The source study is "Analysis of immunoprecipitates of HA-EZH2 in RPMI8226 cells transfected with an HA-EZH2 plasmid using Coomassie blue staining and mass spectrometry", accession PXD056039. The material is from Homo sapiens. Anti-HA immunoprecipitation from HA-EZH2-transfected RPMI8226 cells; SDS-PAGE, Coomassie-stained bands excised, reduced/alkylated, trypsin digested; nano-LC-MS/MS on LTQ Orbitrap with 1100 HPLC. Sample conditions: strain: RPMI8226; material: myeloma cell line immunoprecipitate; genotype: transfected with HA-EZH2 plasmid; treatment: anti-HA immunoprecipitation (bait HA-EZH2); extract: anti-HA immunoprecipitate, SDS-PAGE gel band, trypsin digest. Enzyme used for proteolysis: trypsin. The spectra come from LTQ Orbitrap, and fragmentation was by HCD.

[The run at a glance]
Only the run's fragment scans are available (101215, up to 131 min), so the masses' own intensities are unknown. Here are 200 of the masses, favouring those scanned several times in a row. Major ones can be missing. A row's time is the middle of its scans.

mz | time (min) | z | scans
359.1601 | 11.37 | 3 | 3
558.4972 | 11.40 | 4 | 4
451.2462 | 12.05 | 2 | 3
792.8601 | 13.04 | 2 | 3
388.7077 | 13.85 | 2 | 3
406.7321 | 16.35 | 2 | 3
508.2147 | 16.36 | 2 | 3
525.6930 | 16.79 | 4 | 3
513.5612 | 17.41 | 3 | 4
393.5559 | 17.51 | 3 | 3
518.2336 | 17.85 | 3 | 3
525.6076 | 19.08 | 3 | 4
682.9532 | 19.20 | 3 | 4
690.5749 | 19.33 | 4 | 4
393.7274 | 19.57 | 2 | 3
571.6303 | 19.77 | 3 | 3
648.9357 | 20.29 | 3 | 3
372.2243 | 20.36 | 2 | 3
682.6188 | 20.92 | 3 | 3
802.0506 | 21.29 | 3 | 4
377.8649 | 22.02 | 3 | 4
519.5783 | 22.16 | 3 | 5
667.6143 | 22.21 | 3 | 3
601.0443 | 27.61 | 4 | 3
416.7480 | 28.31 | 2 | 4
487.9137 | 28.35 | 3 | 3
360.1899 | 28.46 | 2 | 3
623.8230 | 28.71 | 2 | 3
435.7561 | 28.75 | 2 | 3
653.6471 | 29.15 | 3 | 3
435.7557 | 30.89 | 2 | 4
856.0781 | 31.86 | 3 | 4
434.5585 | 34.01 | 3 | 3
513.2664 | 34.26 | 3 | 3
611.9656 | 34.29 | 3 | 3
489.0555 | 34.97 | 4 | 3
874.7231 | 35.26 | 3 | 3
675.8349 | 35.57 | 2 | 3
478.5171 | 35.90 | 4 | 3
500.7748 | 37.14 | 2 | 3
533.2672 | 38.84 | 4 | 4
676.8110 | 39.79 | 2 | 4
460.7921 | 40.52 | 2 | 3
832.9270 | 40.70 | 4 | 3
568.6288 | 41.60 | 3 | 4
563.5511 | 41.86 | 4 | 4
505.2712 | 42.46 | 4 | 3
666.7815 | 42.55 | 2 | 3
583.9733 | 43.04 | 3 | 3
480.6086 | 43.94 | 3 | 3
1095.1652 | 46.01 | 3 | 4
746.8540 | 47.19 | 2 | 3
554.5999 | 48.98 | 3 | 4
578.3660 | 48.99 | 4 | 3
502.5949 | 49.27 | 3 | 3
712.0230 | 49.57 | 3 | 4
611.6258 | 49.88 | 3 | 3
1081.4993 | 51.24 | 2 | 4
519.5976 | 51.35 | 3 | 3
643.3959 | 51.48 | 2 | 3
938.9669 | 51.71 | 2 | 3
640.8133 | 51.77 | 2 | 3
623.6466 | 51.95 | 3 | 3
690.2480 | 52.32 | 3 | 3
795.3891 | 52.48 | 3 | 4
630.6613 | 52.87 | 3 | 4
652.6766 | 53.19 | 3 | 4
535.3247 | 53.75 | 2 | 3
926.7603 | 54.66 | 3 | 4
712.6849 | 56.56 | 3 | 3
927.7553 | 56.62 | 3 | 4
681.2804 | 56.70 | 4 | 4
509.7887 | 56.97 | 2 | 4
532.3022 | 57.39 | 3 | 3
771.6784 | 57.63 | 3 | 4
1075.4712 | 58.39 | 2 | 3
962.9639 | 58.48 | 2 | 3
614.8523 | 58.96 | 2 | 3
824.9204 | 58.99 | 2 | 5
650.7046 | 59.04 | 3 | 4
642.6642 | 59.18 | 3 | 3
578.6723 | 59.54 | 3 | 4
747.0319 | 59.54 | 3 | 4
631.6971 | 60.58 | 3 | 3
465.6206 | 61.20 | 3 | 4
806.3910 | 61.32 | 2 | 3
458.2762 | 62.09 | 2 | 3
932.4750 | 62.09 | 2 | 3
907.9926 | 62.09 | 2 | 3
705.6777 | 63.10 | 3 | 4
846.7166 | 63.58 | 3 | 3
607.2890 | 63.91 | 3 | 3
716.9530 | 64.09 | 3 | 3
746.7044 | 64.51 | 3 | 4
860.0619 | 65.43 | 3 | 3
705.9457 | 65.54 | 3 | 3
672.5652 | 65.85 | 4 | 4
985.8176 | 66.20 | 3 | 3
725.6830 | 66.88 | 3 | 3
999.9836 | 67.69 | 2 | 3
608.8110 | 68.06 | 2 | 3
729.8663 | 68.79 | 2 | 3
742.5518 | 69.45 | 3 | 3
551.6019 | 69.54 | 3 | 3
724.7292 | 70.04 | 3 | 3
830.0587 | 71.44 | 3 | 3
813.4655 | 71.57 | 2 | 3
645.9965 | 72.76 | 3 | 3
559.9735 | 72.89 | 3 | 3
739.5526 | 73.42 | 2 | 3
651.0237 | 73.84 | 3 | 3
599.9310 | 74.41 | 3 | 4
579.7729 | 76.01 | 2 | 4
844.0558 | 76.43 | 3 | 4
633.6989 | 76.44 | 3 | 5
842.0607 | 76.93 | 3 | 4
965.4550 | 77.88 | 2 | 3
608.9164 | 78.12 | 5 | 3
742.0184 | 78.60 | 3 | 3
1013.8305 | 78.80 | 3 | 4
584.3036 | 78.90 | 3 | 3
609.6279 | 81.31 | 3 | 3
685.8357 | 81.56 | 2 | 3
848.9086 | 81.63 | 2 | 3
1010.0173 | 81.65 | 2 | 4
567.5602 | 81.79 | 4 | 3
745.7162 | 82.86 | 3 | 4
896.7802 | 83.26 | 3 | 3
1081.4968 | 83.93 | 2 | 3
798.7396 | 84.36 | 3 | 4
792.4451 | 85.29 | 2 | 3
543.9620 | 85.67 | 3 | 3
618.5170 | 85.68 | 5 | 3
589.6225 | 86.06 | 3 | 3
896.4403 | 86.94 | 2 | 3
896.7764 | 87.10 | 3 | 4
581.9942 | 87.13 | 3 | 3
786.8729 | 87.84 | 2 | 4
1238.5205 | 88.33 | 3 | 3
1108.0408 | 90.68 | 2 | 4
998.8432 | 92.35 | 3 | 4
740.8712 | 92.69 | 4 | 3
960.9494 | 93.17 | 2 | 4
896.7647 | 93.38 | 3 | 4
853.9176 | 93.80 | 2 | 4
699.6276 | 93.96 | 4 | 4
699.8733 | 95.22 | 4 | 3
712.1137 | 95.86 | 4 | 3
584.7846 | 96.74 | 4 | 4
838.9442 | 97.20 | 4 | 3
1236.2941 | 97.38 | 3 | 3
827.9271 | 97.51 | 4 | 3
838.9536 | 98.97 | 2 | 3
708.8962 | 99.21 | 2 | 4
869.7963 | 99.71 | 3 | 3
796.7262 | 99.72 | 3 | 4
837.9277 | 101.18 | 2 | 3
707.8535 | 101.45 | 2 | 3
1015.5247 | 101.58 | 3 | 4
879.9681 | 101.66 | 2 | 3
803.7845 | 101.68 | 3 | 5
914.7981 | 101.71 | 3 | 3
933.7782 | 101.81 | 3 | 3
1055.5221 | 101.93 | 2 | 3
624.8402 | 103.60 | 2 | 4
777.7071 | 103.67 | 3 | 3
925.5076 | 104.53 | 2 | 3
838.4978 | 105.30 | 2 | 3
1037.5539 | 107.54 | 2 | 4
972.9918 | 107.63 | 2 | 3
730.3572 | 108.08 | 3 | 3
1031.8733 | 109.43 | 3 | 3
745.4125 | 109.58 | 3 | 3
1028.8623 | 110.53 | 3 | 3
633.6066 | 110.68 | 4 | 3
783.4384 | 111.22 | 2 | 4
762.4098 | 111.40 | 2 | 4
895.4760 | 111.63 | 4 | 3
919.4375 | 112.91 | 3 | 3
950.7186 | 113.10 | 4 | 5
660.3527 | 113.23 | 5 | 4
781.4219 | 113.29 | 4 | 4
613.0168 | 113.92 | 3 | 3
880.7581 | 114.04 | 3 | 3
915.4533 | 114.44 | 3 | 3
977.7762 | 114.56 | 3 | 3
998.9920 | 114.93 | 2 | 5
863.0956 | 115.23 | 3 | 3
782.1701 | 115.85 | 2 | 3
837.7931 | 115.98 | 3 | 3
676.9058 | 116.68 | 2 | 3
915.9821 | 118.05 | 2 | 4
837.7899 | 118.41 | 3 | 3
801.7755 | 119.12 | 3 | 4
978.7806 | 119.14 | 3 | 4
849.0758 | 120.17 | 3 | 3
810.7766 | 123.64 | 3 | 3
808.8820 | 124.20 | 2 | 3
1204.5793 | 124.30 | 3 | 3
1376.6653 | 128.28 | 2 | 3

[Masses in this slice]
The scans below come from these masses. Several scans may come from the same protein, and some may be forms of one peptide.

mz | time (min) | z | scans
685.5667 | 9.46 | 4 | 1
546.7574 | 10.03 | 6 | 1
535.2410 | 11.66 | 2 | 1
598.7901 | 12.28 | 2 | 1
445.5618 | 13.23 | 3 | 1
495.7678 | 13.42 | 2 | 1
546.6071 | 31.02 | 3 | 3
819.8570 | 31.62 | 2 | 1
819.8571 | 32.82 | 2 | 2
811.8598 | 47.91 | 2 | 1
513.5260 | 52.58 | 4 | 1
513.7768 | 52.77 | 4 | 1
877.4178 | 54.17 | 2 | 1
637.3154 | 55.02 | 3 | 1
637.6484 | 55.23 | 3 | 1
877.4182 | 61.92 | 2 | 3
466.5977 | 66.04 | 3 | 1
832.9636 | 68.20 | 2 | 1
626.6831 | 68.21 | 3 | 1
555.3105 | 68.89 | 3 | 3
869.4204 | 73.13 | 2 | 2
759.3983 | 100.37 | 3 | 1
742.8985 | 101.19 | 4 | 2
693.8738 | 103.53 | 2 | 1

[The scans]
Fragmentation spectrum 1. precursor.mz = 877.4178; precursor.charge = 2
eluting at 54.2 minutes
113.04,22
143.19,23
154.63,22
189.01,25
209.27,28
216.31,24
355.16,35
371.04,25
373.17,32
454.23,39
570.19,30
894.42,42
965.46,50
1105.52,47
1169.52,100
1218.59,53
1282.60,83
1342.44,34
Assignments: y7 (894.42), y8 +A (965.46), y10 +GM(ox) (1169.52), y11 +L (1282.60), b4 (373.17), y10-CH4SO (1105.52), b4-H2O (355.16), b5-H2O (454.23)
Best hit: VGDTVLGM(ox)ATQC(cam)VQMK, high, 90%

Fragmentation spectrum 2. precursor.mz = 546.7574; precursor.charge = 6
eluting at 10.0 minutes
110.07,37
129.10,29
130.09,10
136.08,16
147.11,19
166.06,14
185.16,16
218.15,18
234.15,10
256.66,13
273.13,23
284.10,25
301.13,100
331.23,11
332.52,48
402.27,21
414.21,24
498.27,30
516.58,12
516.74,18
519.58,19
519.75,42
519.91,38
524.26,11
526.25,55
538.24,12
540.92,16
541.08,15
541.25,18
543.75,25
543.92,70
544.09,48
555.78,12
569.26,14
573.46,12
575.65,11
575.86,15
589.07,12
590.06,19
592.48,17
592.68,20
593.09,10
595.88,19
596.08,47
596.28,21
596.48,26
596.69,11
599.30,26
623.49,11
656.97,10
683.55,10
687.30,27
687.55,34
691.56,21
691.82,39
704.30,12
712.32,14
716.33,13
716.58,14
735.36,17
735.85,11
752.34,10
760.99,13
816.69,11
Assignments: y1 +K (147.11), y2 +A (218.15), y3 +L (331.23), y4 +A (402.27), y9^2 (498.27), y9^3 (332.52), y10^2 +N(deam) (555.78), y11^2 +S (599.30), y14^2 +SGQ (735.36), y15^3 +T (524.26), y29^6 (519.58), b2 +YH (301.13), b3 +L (414.21), b21^3 (760.99), y1-H2O (129.10), y1-NH3 (130.09), a2 (273.13), precursor-H2O^6 (543.75), precursor-NH3^6 (543.92), imm. H (110.07), imm. Y (136.08), y29^6 isotope (519.75), y29^6 2nd isotope (519.91), precursor-NH3^6 isotope (544.09)
Best hit: YHLVDKEHDSAEGSHTSGQSN(deam)GRDHQALAK, high, 85%

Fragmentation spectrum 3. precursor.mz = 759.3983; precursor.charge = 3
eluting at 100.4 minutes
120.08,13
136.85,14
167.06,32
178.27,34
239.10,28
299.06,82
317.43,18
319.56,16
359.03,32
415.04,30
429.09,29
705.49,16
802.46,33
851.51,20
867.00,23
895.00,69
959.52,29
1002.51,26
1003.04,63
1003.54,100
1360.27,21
Assignments: y7 (851.51), y13^2 (802.46), y15^2 +GQ (895.00), y16^2 +E (959.52), y17^2 +S (1003.04), imm. F (120.08), y17^2 isotope (1003.54)
Best hit: DGVSEGQFQQVLHHELLAIR, high, 90%

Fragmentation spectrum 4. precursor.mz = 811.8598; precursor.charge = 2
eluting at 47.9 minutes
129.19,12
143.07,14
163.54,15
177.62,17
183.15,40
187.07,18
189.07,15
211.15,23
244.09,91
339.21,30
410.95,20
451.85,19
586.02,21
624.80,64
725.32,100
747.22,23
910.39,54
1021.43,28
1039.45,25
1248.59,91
Assignments: y5 (725.32), y7 +GQ (910.39), y10 +PIQ (1248.59), y10^2 (624.80), b2 +DA (187.07), b3 +G (244.09), y8-NH3 (1021.43), int PI-CO (183.15), int GM (189.07), int PI (211.15), int PIQ (339.21)
Best hit: DAGMPIQGQPC(pam)FC(cam)K, low, 40%

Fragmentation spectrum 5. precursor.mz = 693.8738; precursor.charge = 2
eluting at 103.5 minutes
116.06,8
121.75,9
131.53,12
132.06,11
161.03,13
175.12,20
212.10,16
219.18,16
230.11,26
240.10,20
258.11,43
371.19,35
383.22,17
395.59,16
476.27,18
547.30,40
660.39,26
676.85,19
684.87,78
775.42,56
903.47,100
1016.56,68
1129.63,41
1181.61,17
Assignments: y1 +R (175.12), y4 +AMV (476.27), y5 +A (547.30), y6 +L (660.39), y7 +D (775.42), y8 +Q (903.47), y9 +I (1016.56), y10 +I (1129.63), b2 +QE (258.11), b3 +I (371.19), b2-H2O (240.10), a2 (230.11), precursor-H2O^2 (684.87)
Best hit: QEIIQDLAAMVR, very high, 99%

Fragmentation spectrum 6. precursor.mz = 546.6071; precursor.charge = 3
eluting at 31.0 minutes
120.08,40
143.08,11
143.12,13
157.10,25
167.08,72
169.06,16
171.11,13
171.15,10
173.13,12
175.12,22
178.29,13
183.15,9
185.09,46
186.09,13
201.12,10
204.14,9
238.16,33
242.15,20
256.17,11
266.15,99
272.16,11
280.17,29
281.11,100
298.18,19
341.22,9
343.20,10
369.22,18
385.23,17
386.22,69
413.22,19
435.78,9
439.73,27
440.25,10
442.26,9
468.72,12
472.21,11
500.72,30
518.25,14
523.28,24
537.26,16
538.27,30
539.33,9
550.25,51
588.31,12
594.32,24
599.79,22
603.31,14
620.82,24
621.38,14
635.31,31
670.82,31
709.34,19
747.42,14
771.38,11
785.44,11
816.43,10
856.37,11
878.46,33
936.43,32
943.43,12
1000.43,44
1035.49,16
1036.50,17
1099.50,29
Assignments: y1 +R (175.12), y3 +PN (386.22), y4 +H (523.28), y5 +A (594.32), y6 +D (709.34), y7 +M(ox) (856.37), y8^2 +S (472.21), y9 +G (1000.43), y9^2 (500.72), y10 +V (1099.50), y10^2 (550.25), y11^2 +V (599.79), y12^2 +A (635.31), y13^2 +A (670.82), b2 +PS (185.09), b3 +I (298.18), b4 +A (369.22), b5 +A (440.25), b6 +V (539.33), y9-CH4SO (936.43), y9-CH4SO^2 (468.72), y10-CH4SO^2 (518.25), y12-CH4SO^2 (603.31), b2-H2O (167.08), b3-H2O (280.17), a2 (157.10), int AA (143.08), int AV-CO (143.12), int AV (171.11), int SI-CO (173.13), int SI (201.12), int AAV (242.15), int IAA (256.17), int SIA (272.16), int SIAA (343.20)
Best hit: PSIAAVVGSM(ox)DAHPNR, very high, 99%

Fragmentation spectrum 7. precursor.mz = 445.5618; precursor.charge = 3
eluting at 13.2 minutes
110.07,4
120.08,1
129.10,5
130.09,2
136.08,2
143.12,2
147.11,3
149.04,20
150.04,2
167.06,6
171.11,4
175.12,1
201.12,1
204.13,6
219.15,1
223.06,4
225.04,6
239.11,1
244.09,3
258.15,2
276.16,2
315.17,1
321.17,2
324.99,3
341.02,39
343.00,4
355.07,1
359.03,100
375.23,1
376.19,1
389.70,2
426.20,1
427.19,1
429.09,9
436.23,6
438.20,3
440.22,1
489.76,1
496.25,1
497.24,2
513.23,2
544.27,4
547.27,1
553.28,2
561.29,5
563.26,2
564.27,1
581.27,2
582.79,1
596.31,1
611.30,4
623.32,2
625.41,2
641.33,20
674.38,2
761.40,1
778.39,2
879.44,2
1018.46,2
Assignments: y1 +K (147.11), y2 +G (204.13), y4 +GD (376.19), y6 +PA (544.27), y7 +P (641.33), y7^2 (321.17), y8 +H (778.39), y8^2 (389.70), y9 +T (879.44), y9^2 (440.22), y10^2 +V (489.76), y11^2 +D (547.27), y12^2 +A (582.79), y13^2 +G (611.30), b2 +LG (171.11), y1-H2O (129.10), y1-NH3 (130.09), y7-H2O (623.32), a2 (143.12), int GAD (244.09), int PPAGD (438.20), imm. H (110.07)
Best hit: LGADVTHPPAGDGK, very high, 99%

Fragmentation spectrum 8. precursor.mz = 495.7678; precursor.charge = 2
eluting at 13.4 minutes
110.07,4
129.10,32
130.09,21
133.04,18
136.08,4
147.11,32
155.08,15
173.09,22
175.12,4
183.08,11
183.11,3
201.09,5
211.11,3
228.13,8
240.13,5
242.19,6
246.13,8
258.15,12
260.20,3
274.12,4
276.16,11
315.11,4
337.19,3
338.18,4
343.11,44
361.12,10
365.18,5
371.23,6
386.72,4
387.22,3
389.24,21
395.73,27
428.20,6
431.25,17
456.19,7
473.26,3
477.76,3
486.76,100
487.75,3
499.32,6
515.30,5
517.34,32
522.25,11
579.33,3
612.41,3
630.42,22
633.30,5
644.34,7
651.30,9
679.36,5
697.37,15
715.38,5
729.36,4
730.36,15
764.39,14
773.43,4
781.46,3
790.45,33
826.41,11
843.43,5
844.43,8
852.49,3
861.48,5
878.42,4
Assignments: y1 +K (147.11), y2 +E (276.16), y3 +L (389.24), y4 +K (517.34), y5 +I (630.42), y6 +C(cam) (790.45), y6^2 (395.73), y7^2 +A (431.25), b2 +EA (201.09), b3 +C(cam) (361.12), b6 +IKL (715.38), b7 +E (844.43), y1-H2O (129.10), y1-NH3 (130.09), y2-H2O (258.15), y3-H2O (371.23), y4-H2O (499.32), y5-H2O (612.41), y6-NH3 (773.43), y6-H2O^2 (386.72), y6-NH3^2 (387.22), b2-H2O (183.08), b3-H2O (343.11), b4-H2O (456.19), b6-H2O (697.37), b7-H2O (826.41), a2 (173.09), precursor-H2O^2 (486.76), int IK (242.19), int C(cam)I-CO (246.13), int C(cam)I (274.12), int AC(cam)IK (473.26), int C(cam)IKL (515.30), imm. C(cam) (133.04)
Best hit: EAC(cam)IKLEK, very high, 99%

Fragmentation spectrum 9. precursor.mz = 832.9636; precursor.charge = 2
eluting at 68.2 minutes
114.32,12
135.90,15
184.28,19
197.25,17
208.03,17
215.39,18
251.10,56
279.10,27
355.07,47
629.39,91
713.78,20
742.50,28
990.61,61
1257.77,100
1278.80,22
Assignments: y6 (742.50), y8 +TF (990.61), y11 +PGI (1257.77), y11^2 (629.39), b2 +DY (279.10), a2 (251.10)
Best hit: DYQPGITFIVVQKR picked at isotope +1, high, 90%

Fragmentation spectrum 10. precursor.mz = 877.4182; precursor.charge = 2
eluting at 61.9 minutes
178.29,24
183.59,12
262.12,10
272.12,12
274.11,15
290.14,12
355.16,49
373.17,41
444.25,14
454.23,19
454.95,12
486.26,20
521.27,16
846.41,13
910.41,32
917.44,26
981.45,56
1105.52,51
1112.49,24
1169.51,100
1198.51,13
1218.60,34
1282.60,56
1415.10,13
The same precursor as scan 1, but 8 min later. A modification may sit on another residue here, which would move the fragments between the two sites. The peaks in common include that scan's b4, y10 and y11.
Assignments: y4 (521.27), y7 +TQC(cam) (910.41), y8 +A (981.45), y9 +M (1112.49), y10 +G (1169.51), y11 +L (1282.60), b3 +VGD (272.12), b4 +T (373.17), y7-CH4SO (846.41), y10-CH4SO (1105.52), y11-CH4SO (1218.60), b4-H2O (355.16), b5-H2O (454.23), int GDT (274.11)
Best hit: VGDTVLGMATQC(cam)VQM(ox)K, very high, 99%

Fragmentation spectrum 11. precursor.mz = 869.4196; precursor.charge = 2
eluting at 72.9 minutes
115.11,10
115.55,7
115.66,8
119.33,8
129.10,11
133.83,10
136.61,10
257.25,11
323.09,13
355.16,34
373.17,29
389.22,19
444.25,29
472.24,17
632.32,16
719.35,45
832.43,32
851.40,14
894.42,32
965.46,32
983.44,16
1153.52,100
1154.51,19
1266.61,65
Compared with scan 1, the neutral mass is about 16.00 Da lighter. Shared peaks include scan 1's b4, y7 and y8. Moved by the same mass: scan 1's y10 to 1153.52, y11 to 1266.61.
Assignments: y7 (894.42), y8 +A (965.46), y10 +GM (1153.52), y11 +L (1266.61), b4 (373.17), b5 +V (472.24), b4-H2O (355.16), a2 (129.10), a5 (444.25)
Best hit: VGDTVLGMATQC(cam)VQMK, high, 90%

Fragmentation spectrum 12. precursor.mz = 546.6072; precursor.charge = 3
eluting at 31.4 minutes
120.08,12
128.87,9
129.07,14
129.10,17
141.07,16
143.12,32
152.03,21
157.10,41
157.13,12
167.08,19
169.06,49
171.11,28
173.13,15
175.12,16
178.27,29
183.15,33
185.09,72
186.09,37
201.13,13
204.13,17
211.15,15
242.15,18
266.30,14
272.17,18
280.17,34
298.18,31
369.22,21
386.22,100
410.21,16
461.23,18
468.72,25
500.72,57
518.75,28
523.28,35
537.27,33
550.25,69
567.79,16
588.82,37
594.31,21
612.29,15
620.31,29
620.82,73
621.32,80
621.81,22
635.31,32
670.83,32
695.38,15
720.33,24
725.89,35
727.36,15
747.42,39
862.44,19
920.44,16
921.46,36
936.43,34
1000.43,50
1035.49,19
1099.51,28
The same precursor as scan 6 and at about the same time. Recurring here: that scan's y4, y5, y9, y9^2, y10, y10^2, y12^2 and y13^2.
Assignments: y1 +R (175.12), y3 +PN (386.22), y4 +H (523.28), y5 +A (594.31), y9 (1000.43), y9^2 (500.72), y10 +V (1099.51), y10^2 (550.25), y12^2 +AV (635.31), y13^2 +A (670.83), b2 +PS (185.09), b3 +I (298.18), b4 +A (369.22), y9-CH4SO (936.43), y9-CH4SO^2 (468.72), b2-H2O (167.08), b3-H2O (280.17), a2 (157.10), int AAV (242.15)
Best hit: PSIAAVVGSM(ox)DAHPNR, very high, 99%

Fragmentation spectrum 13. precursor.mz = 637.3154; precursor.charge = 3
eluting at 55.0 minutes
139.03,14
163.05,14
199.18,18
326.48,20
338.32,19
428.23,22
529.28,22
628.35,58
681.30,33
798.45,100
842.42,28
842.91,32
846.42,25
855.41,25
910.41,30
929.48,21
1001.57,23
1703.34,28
Against scan 10, this peptide measures about 156.10 Da heavier. Shared peaks include scan 10's y7. Moved by the same mass: that scan's b3 to 428.23 (b4 here), b4 to 529.28 (b5 here).
Assignments: y5 (681.30), y7 +TQ (910.41), b4 (428.23), b5 +T (529.28), b6 +V (628.35), b8 +LG (798.45), b9 +M (929.48), y7-CH4SO (846.42)
Best hit: RVGDTVLGMATQC(cam)VQM(ox)K, high, 90%

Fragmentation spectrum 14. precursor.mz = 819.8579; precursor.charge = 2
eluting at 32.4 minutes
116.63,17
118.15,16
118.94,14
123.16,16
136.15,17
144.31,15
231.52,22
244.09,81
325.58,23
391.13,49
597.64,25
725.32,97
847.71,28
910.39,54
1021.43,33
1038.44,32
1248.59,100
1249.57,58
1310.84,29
Assignments: y5 (725.32), y7 +GQ (910.39), y8 +Q (1038.44), y10 +PI (1248.59), b3 +DAG (244.09), b4 +M(ox) (391.13), y8-NH3 (1021.43)
Best hit: DAGM(ox)PIQGQPC(pam)FC(cam)K, low, 40%

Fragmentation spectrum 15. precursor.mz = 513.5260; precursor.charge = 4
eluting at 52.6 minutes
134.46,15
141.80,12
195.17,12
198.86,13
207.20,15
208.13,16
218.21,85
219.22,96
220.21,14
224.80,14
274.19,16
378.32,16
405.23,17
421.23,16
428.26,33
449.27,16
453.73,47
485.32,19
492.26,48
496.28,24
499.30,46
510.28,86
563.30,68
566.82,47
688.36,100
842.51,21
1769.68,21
Assignments: y2 +VR (274.19), y3 +M(ox) (421.23), y4 +A (492.26), y5 +A (563.30), b7^2 (453.73), b8^2 +I (510.28), b9^2 +I (566.82), b11^2 +QD (688.36), y4-CH4SO (428.26), y5-CH4SO (499.30)
Best hit: VQQHRQEIIQDLAAM(ox)VR, very high, 99%

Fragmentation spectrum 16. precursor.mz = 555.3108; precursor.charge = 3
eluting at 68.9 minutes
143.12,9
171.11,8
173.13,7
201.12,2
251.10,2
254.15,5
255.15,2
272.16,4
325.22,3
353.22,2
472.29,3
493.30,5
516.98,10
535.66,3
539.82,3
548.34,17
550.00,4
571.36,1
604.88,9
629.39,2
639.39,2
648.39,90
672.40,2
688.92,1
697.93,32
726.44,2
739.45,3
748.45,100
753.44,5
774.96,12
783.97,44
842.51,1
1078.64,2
Assignments: y11^2 (629.39), y13^2 +YQ (774.96), a2 (251.10)
Best hit: DYQPGITFIVVQKR, low, 60%

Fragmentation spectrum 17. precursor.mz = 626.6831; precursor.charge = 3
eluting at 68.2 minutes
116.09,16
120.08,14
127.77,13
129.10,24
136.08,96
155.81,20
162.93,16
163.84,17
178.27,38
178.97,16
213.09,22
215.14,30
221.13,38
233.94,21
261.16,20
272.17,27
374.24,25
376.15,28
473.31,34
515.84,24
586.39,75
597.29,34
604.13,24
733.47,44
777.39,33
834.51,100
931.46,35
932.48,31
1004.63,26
Assignments: y3 +VQK (374.24), y4 +V (473.31), y5 +I (586.39), y6 +F (733.47), y7 +T (834.51), y9 +GI (1004.63), b6 (777.39), b8 +PG (931.46), y1-H2O (129.10), a2 (215.14), imm. F (120.08), imm. Y (136.08)
Best hit: LEKDYQPGITFIVVQK, very high, 99%

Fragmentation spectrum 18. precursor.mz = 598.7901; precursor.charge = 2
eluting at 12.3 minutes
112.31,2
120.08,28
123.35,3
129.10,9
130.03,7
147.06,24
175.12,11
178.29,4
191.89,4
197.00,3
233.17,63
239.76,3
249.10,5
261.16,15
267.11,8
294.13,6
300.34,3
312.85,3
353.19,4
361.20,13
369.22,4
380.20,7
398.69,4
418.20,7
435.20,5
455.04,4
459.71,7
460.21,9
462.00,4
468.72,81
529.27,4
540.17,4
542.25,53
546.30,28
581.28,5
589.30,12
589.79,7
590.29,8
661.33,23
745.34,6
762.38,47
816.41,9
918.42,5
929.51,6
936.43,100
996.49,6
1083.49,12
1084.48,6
Assignments: y1 +R (175.12), y3 +NE (418.20), y4 +K (546.30), y5 +D (661.33), y6 +T (762.38), y7 +C(pam) (936.43), y7^2 (468.72), y8 +F (1083.49), y8^2 (542.25), b2 +LF (261.16), b3 +C(pam) (435.20), y7-H2O (918.42), y7-H2O^2 (459.71), a2 (233.17), imm. F (120.08)
Best hit: LFC(pam)TDKNER, high, 90%

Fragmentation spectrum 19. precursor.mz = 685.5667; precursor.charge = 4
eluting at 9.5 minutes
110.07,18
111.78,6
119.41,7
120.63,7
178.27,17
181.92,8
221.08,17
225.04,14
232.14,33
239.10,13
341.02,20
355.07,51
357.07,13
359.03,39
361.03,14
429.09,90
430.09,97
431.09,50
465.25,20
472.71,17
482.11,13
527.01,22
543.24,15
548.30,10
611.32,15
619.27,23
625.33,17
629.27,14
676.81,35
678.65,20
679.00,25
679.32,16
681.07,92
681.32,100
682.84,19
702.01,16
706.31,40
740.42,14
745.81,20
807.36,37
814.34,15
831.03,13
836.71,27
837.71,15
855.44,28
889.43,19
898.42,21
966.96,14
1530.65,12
Assignments: y2 +GR (232.14), y6 (619.27), y7 +S (706.31), y8 +T (807.36), y9^2 +H (472.71), y15^2 (745.81), y16^2 +H (814.34), y16^3 (543.24), b6 (740.42), b7 +D (855.44), b10^2 +KEH (625.33), b11^2 +D (682.84), b16^2 (898.42), b17^2 +H (966.96), b18^3 +T (678.65), b23^3 (836.71), b16-H2O^2 (889.43), precursor-H2O^4 (681.07), precursor-NH3^4 (681.32), int HLVD (465.25), imm. H (110.07)
Best hit: ARYHLVDKEHDSAEGSHTSGQSN(deam)GR, high, 90%

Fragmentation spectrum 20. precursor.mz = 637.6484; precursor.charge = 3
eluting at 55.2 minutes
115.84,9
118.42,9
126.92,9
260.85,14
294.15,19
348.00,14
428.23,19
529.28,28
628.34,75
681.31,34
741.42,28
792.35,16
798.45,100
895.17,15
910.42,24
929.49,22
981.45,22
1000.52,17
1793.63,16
Assignments: y2 +M(ox)K (294.15), y5 +C(cam)VQ (681.31), y7 +TQ (910.42), y8 +A (981.45), b4 (428.23), b5 +T (529.28), b6 +V (628.34), b7 +L (741.42), b8 +G (798.45), b9 +M (929.49), b10 +A (1000.52)
Best hit: RVGDTVLGMATQC(cam)VQM(ox)K picked at isotope +1, very high, 99%

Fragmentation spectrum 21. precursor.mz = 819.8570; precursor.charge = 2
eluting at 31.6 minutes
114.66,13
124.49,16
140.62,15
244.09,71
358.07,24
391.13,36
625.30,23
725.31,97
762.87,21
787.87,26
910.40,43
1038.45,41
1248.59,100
Assignments: y5 (725.31), y7 +GQ (910.40), y8 +Q (1038.45), y10 +PI (1248.59), b3 +DAG (244.09), b4 +M(ox) (391.13)
Best hit: DAGM(ox)PIQGQPC(pam)FC(cam)K, low, 40%

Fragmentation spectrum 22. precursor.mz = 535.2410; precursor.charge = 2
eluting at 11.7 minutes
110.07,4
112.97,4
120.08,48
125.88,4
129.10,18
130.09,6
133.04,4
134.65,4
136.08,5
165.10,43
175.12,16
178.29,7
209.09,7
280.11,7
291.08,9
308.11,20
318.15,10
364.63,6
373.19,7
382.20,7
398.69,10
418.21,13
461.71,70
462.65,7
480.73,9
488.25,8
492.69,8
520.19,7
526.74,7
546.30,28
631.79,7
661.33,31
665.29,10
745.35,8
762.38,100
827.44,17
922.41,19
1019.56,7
Relative to scan 18, the neutral mass is about 127.10 Da lighter. Shared peaks include scan 18's y1, y3, y4, y5 and y6. Shifted by that mass: scan 18's b3 to 308.11 (b2 here).
Assignments: y1 +R (175.12), y3 +NE (418.21), y4 +K (546.30), y5 +D (661.33), y6 +T (762.38), y7 +C(cam) (922.41), y7^2 (461.71), b2 +FC(cam) (308.11), y6-NH3 (745.35), a2 (280.11), precursor-NH3^2 (526.74), imm. F (120.08), imm. C(cam) (133.04)
Best hit: FC(cam)TDKNER, very high, 99%

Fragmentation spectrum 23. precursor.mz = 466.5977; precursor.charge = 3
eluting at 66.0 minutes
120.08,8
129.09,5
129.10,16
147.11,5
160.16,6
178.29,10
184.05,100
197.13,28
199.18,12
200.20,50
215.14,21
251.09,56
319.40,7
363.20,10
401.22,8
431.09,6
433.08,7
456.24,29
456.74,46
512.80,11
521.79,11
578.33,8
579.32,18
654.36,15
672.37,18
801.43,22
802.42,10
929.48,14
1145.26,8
Assignments: y3 +STR (363.20), y5 +YK (654.36), y6 +F (801.43), y6^2 (401.22), y7 +Q (929.48), y8^2 +I (521.79), y9^2 +L (578.33), y7-H2O^2 (456.24), y7-NH3^2 (456.74), a2 (215.14), imm. F (120.08)
Best hit: ELLIQFYKSTR, very high, 99%

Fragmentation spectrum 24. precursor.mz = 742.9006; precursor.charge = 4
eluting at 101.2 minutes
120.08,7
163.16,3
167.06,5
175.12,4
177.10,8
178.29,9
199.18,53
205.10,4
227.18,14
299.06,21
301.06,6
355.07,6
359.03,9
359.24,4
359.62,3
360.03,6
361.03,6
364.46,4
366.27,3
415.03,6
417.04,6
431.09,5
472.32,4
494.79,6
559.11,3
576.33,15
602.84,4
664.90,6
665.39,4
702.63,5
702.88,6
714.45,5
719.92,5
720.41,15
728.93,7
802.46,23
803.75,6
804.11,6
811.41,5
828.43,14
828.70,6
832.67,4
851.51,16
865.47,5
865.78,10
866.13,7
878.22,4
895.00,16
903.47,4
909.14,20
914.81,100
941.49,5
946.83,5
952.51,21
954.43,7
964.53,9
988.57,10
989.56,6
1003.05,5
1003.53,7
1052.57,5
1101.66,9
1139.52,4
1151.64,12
Against scan 3, this peptide measures about 692.40 Da heavier. Shared peaks include that scan's y7, y13^2, y15^2 and y17^2.
Assignments: y1 +R (175.12), y3 +AI (359.24), y4 +L (472.32), y6 +EL (714.45), y7 +H (851.51), y8 +H (988.57), y8^2 (494.79), y9 +L (1101.66), y11^2 +QV (664.90), y12^2 +Q (728.93), y13^2 +F (802.46), y15^2 +GQ (895.00), y17^2 +SE (1003.05), y18^2 +V (1052.57), y22^3 (865.78), y23^3 +F (914.81), y24^3 +I (952.51), b2 +II (227.18), b7 (865.47), b8 +V (964.53), y12-H2O^2 (719.92), y12-NH3^2 (720.41), a2 (199.18), imm. F (120.08)
Best hit: IIFYRDGVSEGQFQQVLHHELLAIR, very high, 99%

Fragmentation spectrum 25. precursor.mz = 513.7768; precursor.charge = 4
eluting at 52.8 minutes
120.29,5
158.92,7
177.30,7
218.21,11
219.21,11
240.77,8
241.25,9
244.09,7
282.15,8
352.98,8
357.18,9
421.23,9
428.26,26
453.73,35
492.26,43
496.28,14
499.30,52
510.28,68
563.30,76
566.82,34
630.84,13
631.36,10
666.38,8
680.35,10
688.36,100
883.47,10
Assignments: y3 +M(ox)VR (421.23), y4 +A (492.26), y5 +A (563.30), y5^2 (282.15), b7^2 (453.73), b8^2 +I (510.28), b9^2 +I (566.82), b10^2 +Q (630.84), b11^2 +D (688.36), y4-CH4SO (428.26), y5-CH4SO (499.30), int QD (244.09), int IQD (357.18)
Best hit: VQQHRQEIIQDLAAM(ox)VR picked at isotope +1, very high, 99%

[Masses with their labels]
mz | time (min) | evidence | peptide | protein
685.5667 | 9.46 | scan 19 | ARYHLVDKEHDSAEGSHTSGQSN(deam)GR | AGO2
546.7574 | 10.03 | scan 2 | YHLVDKEHDSAEGSHTSGQSN(deam)GRDHQALAK | AGO2
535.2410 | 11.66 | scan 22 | FC(cam)TDKNER | AGO2
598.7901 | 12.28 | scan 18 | LFC(pam)TDKNER | AGO2
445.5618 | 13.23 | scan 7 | LGADVTHPPAGDGK | AGO2 (or a close relative)
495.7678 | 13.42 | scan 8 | EAC(cam)IKLEK | AGO2
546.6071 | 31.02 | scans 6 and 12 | PSIAAVVGSM(ox)DAHPNR | AGO2
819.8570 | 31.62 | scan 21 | DAGM(ox)PIQGQPC(pam)FC(cam)K (only a guess) | AGO2 (or a close relative), if the peptide is right
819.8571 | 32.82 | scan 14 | DAGM(ox)PIQGQPC(pam)FC(cam)K (only a guess) | AGO2 (or a close relative), if the peptide is right
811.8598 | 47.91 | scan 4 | DAGMPIQGQPC(pam)FC(cam)K (only a guess) | AGO2 (or a close relative), if the peptide is right
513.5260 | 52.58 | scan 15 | VQQHRQEIIQDLAAM(ox)VR | AGO2
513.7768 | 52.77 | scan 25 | VQQHRQEIIQDLAAM(ox)VR picked at isotope +1 | AGO2
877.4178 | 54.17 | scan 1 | VGDTVLGM(ox)ATQC(cam)VQMK | AGO2
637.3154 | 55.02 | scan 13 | RVGDTVLGMATQC(cam)VQM(ox)K | AGO2
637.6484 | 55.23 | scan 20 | RVGDTVLGMATQC(cam)VQM(ox)K picked at isotope +1 | AGO2
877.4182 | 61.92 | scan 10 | VGDTVLGMATQC(cam)VQM(ox)K | AGO2
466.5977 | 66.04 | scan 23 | ELLIQFYKSTR | AGO2 (or a close relative)
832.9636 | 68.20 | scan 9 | DYQPGITFIVVQKR picked at isotope +1 | AGO2
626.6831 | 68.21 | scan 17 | LEKDYQPGITFIVVQK | AGO2
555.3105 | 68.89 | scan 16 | DYQPGITFIVVQKR (uncertain) | AGO2, if the peptide is right
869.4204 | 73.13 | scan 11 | VGDTVLGMATQC(cam)VQMK | AGO2
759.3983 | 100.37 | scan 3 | DGVSEGQFQQVLHHELLAIR | AGO2
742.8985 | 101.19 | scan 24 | IIFYRDGVSEGQFQQVLHHELLAIR | AGO2
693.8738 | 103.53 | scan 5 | QEIIQDLAAMVR | AGO2

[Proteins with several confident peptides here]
- Scans 1, 2, 3, 5, 6, 7, 8, 9, 10, 11, 12, 13, 15, 17, 18, 19, 20, 22, 23, 24 and 25: 16 peptides of Protein argonaute-2 (AGO2, Q9UKV8). These scans cover residues 534-550, 594-607, 609-624, 631-658, 664-710, 715-723 and 813-844 of its 859 residues. 2 of the peptides could also come from a close relative. Scans 4, 14, 16 and 21 may belong here too.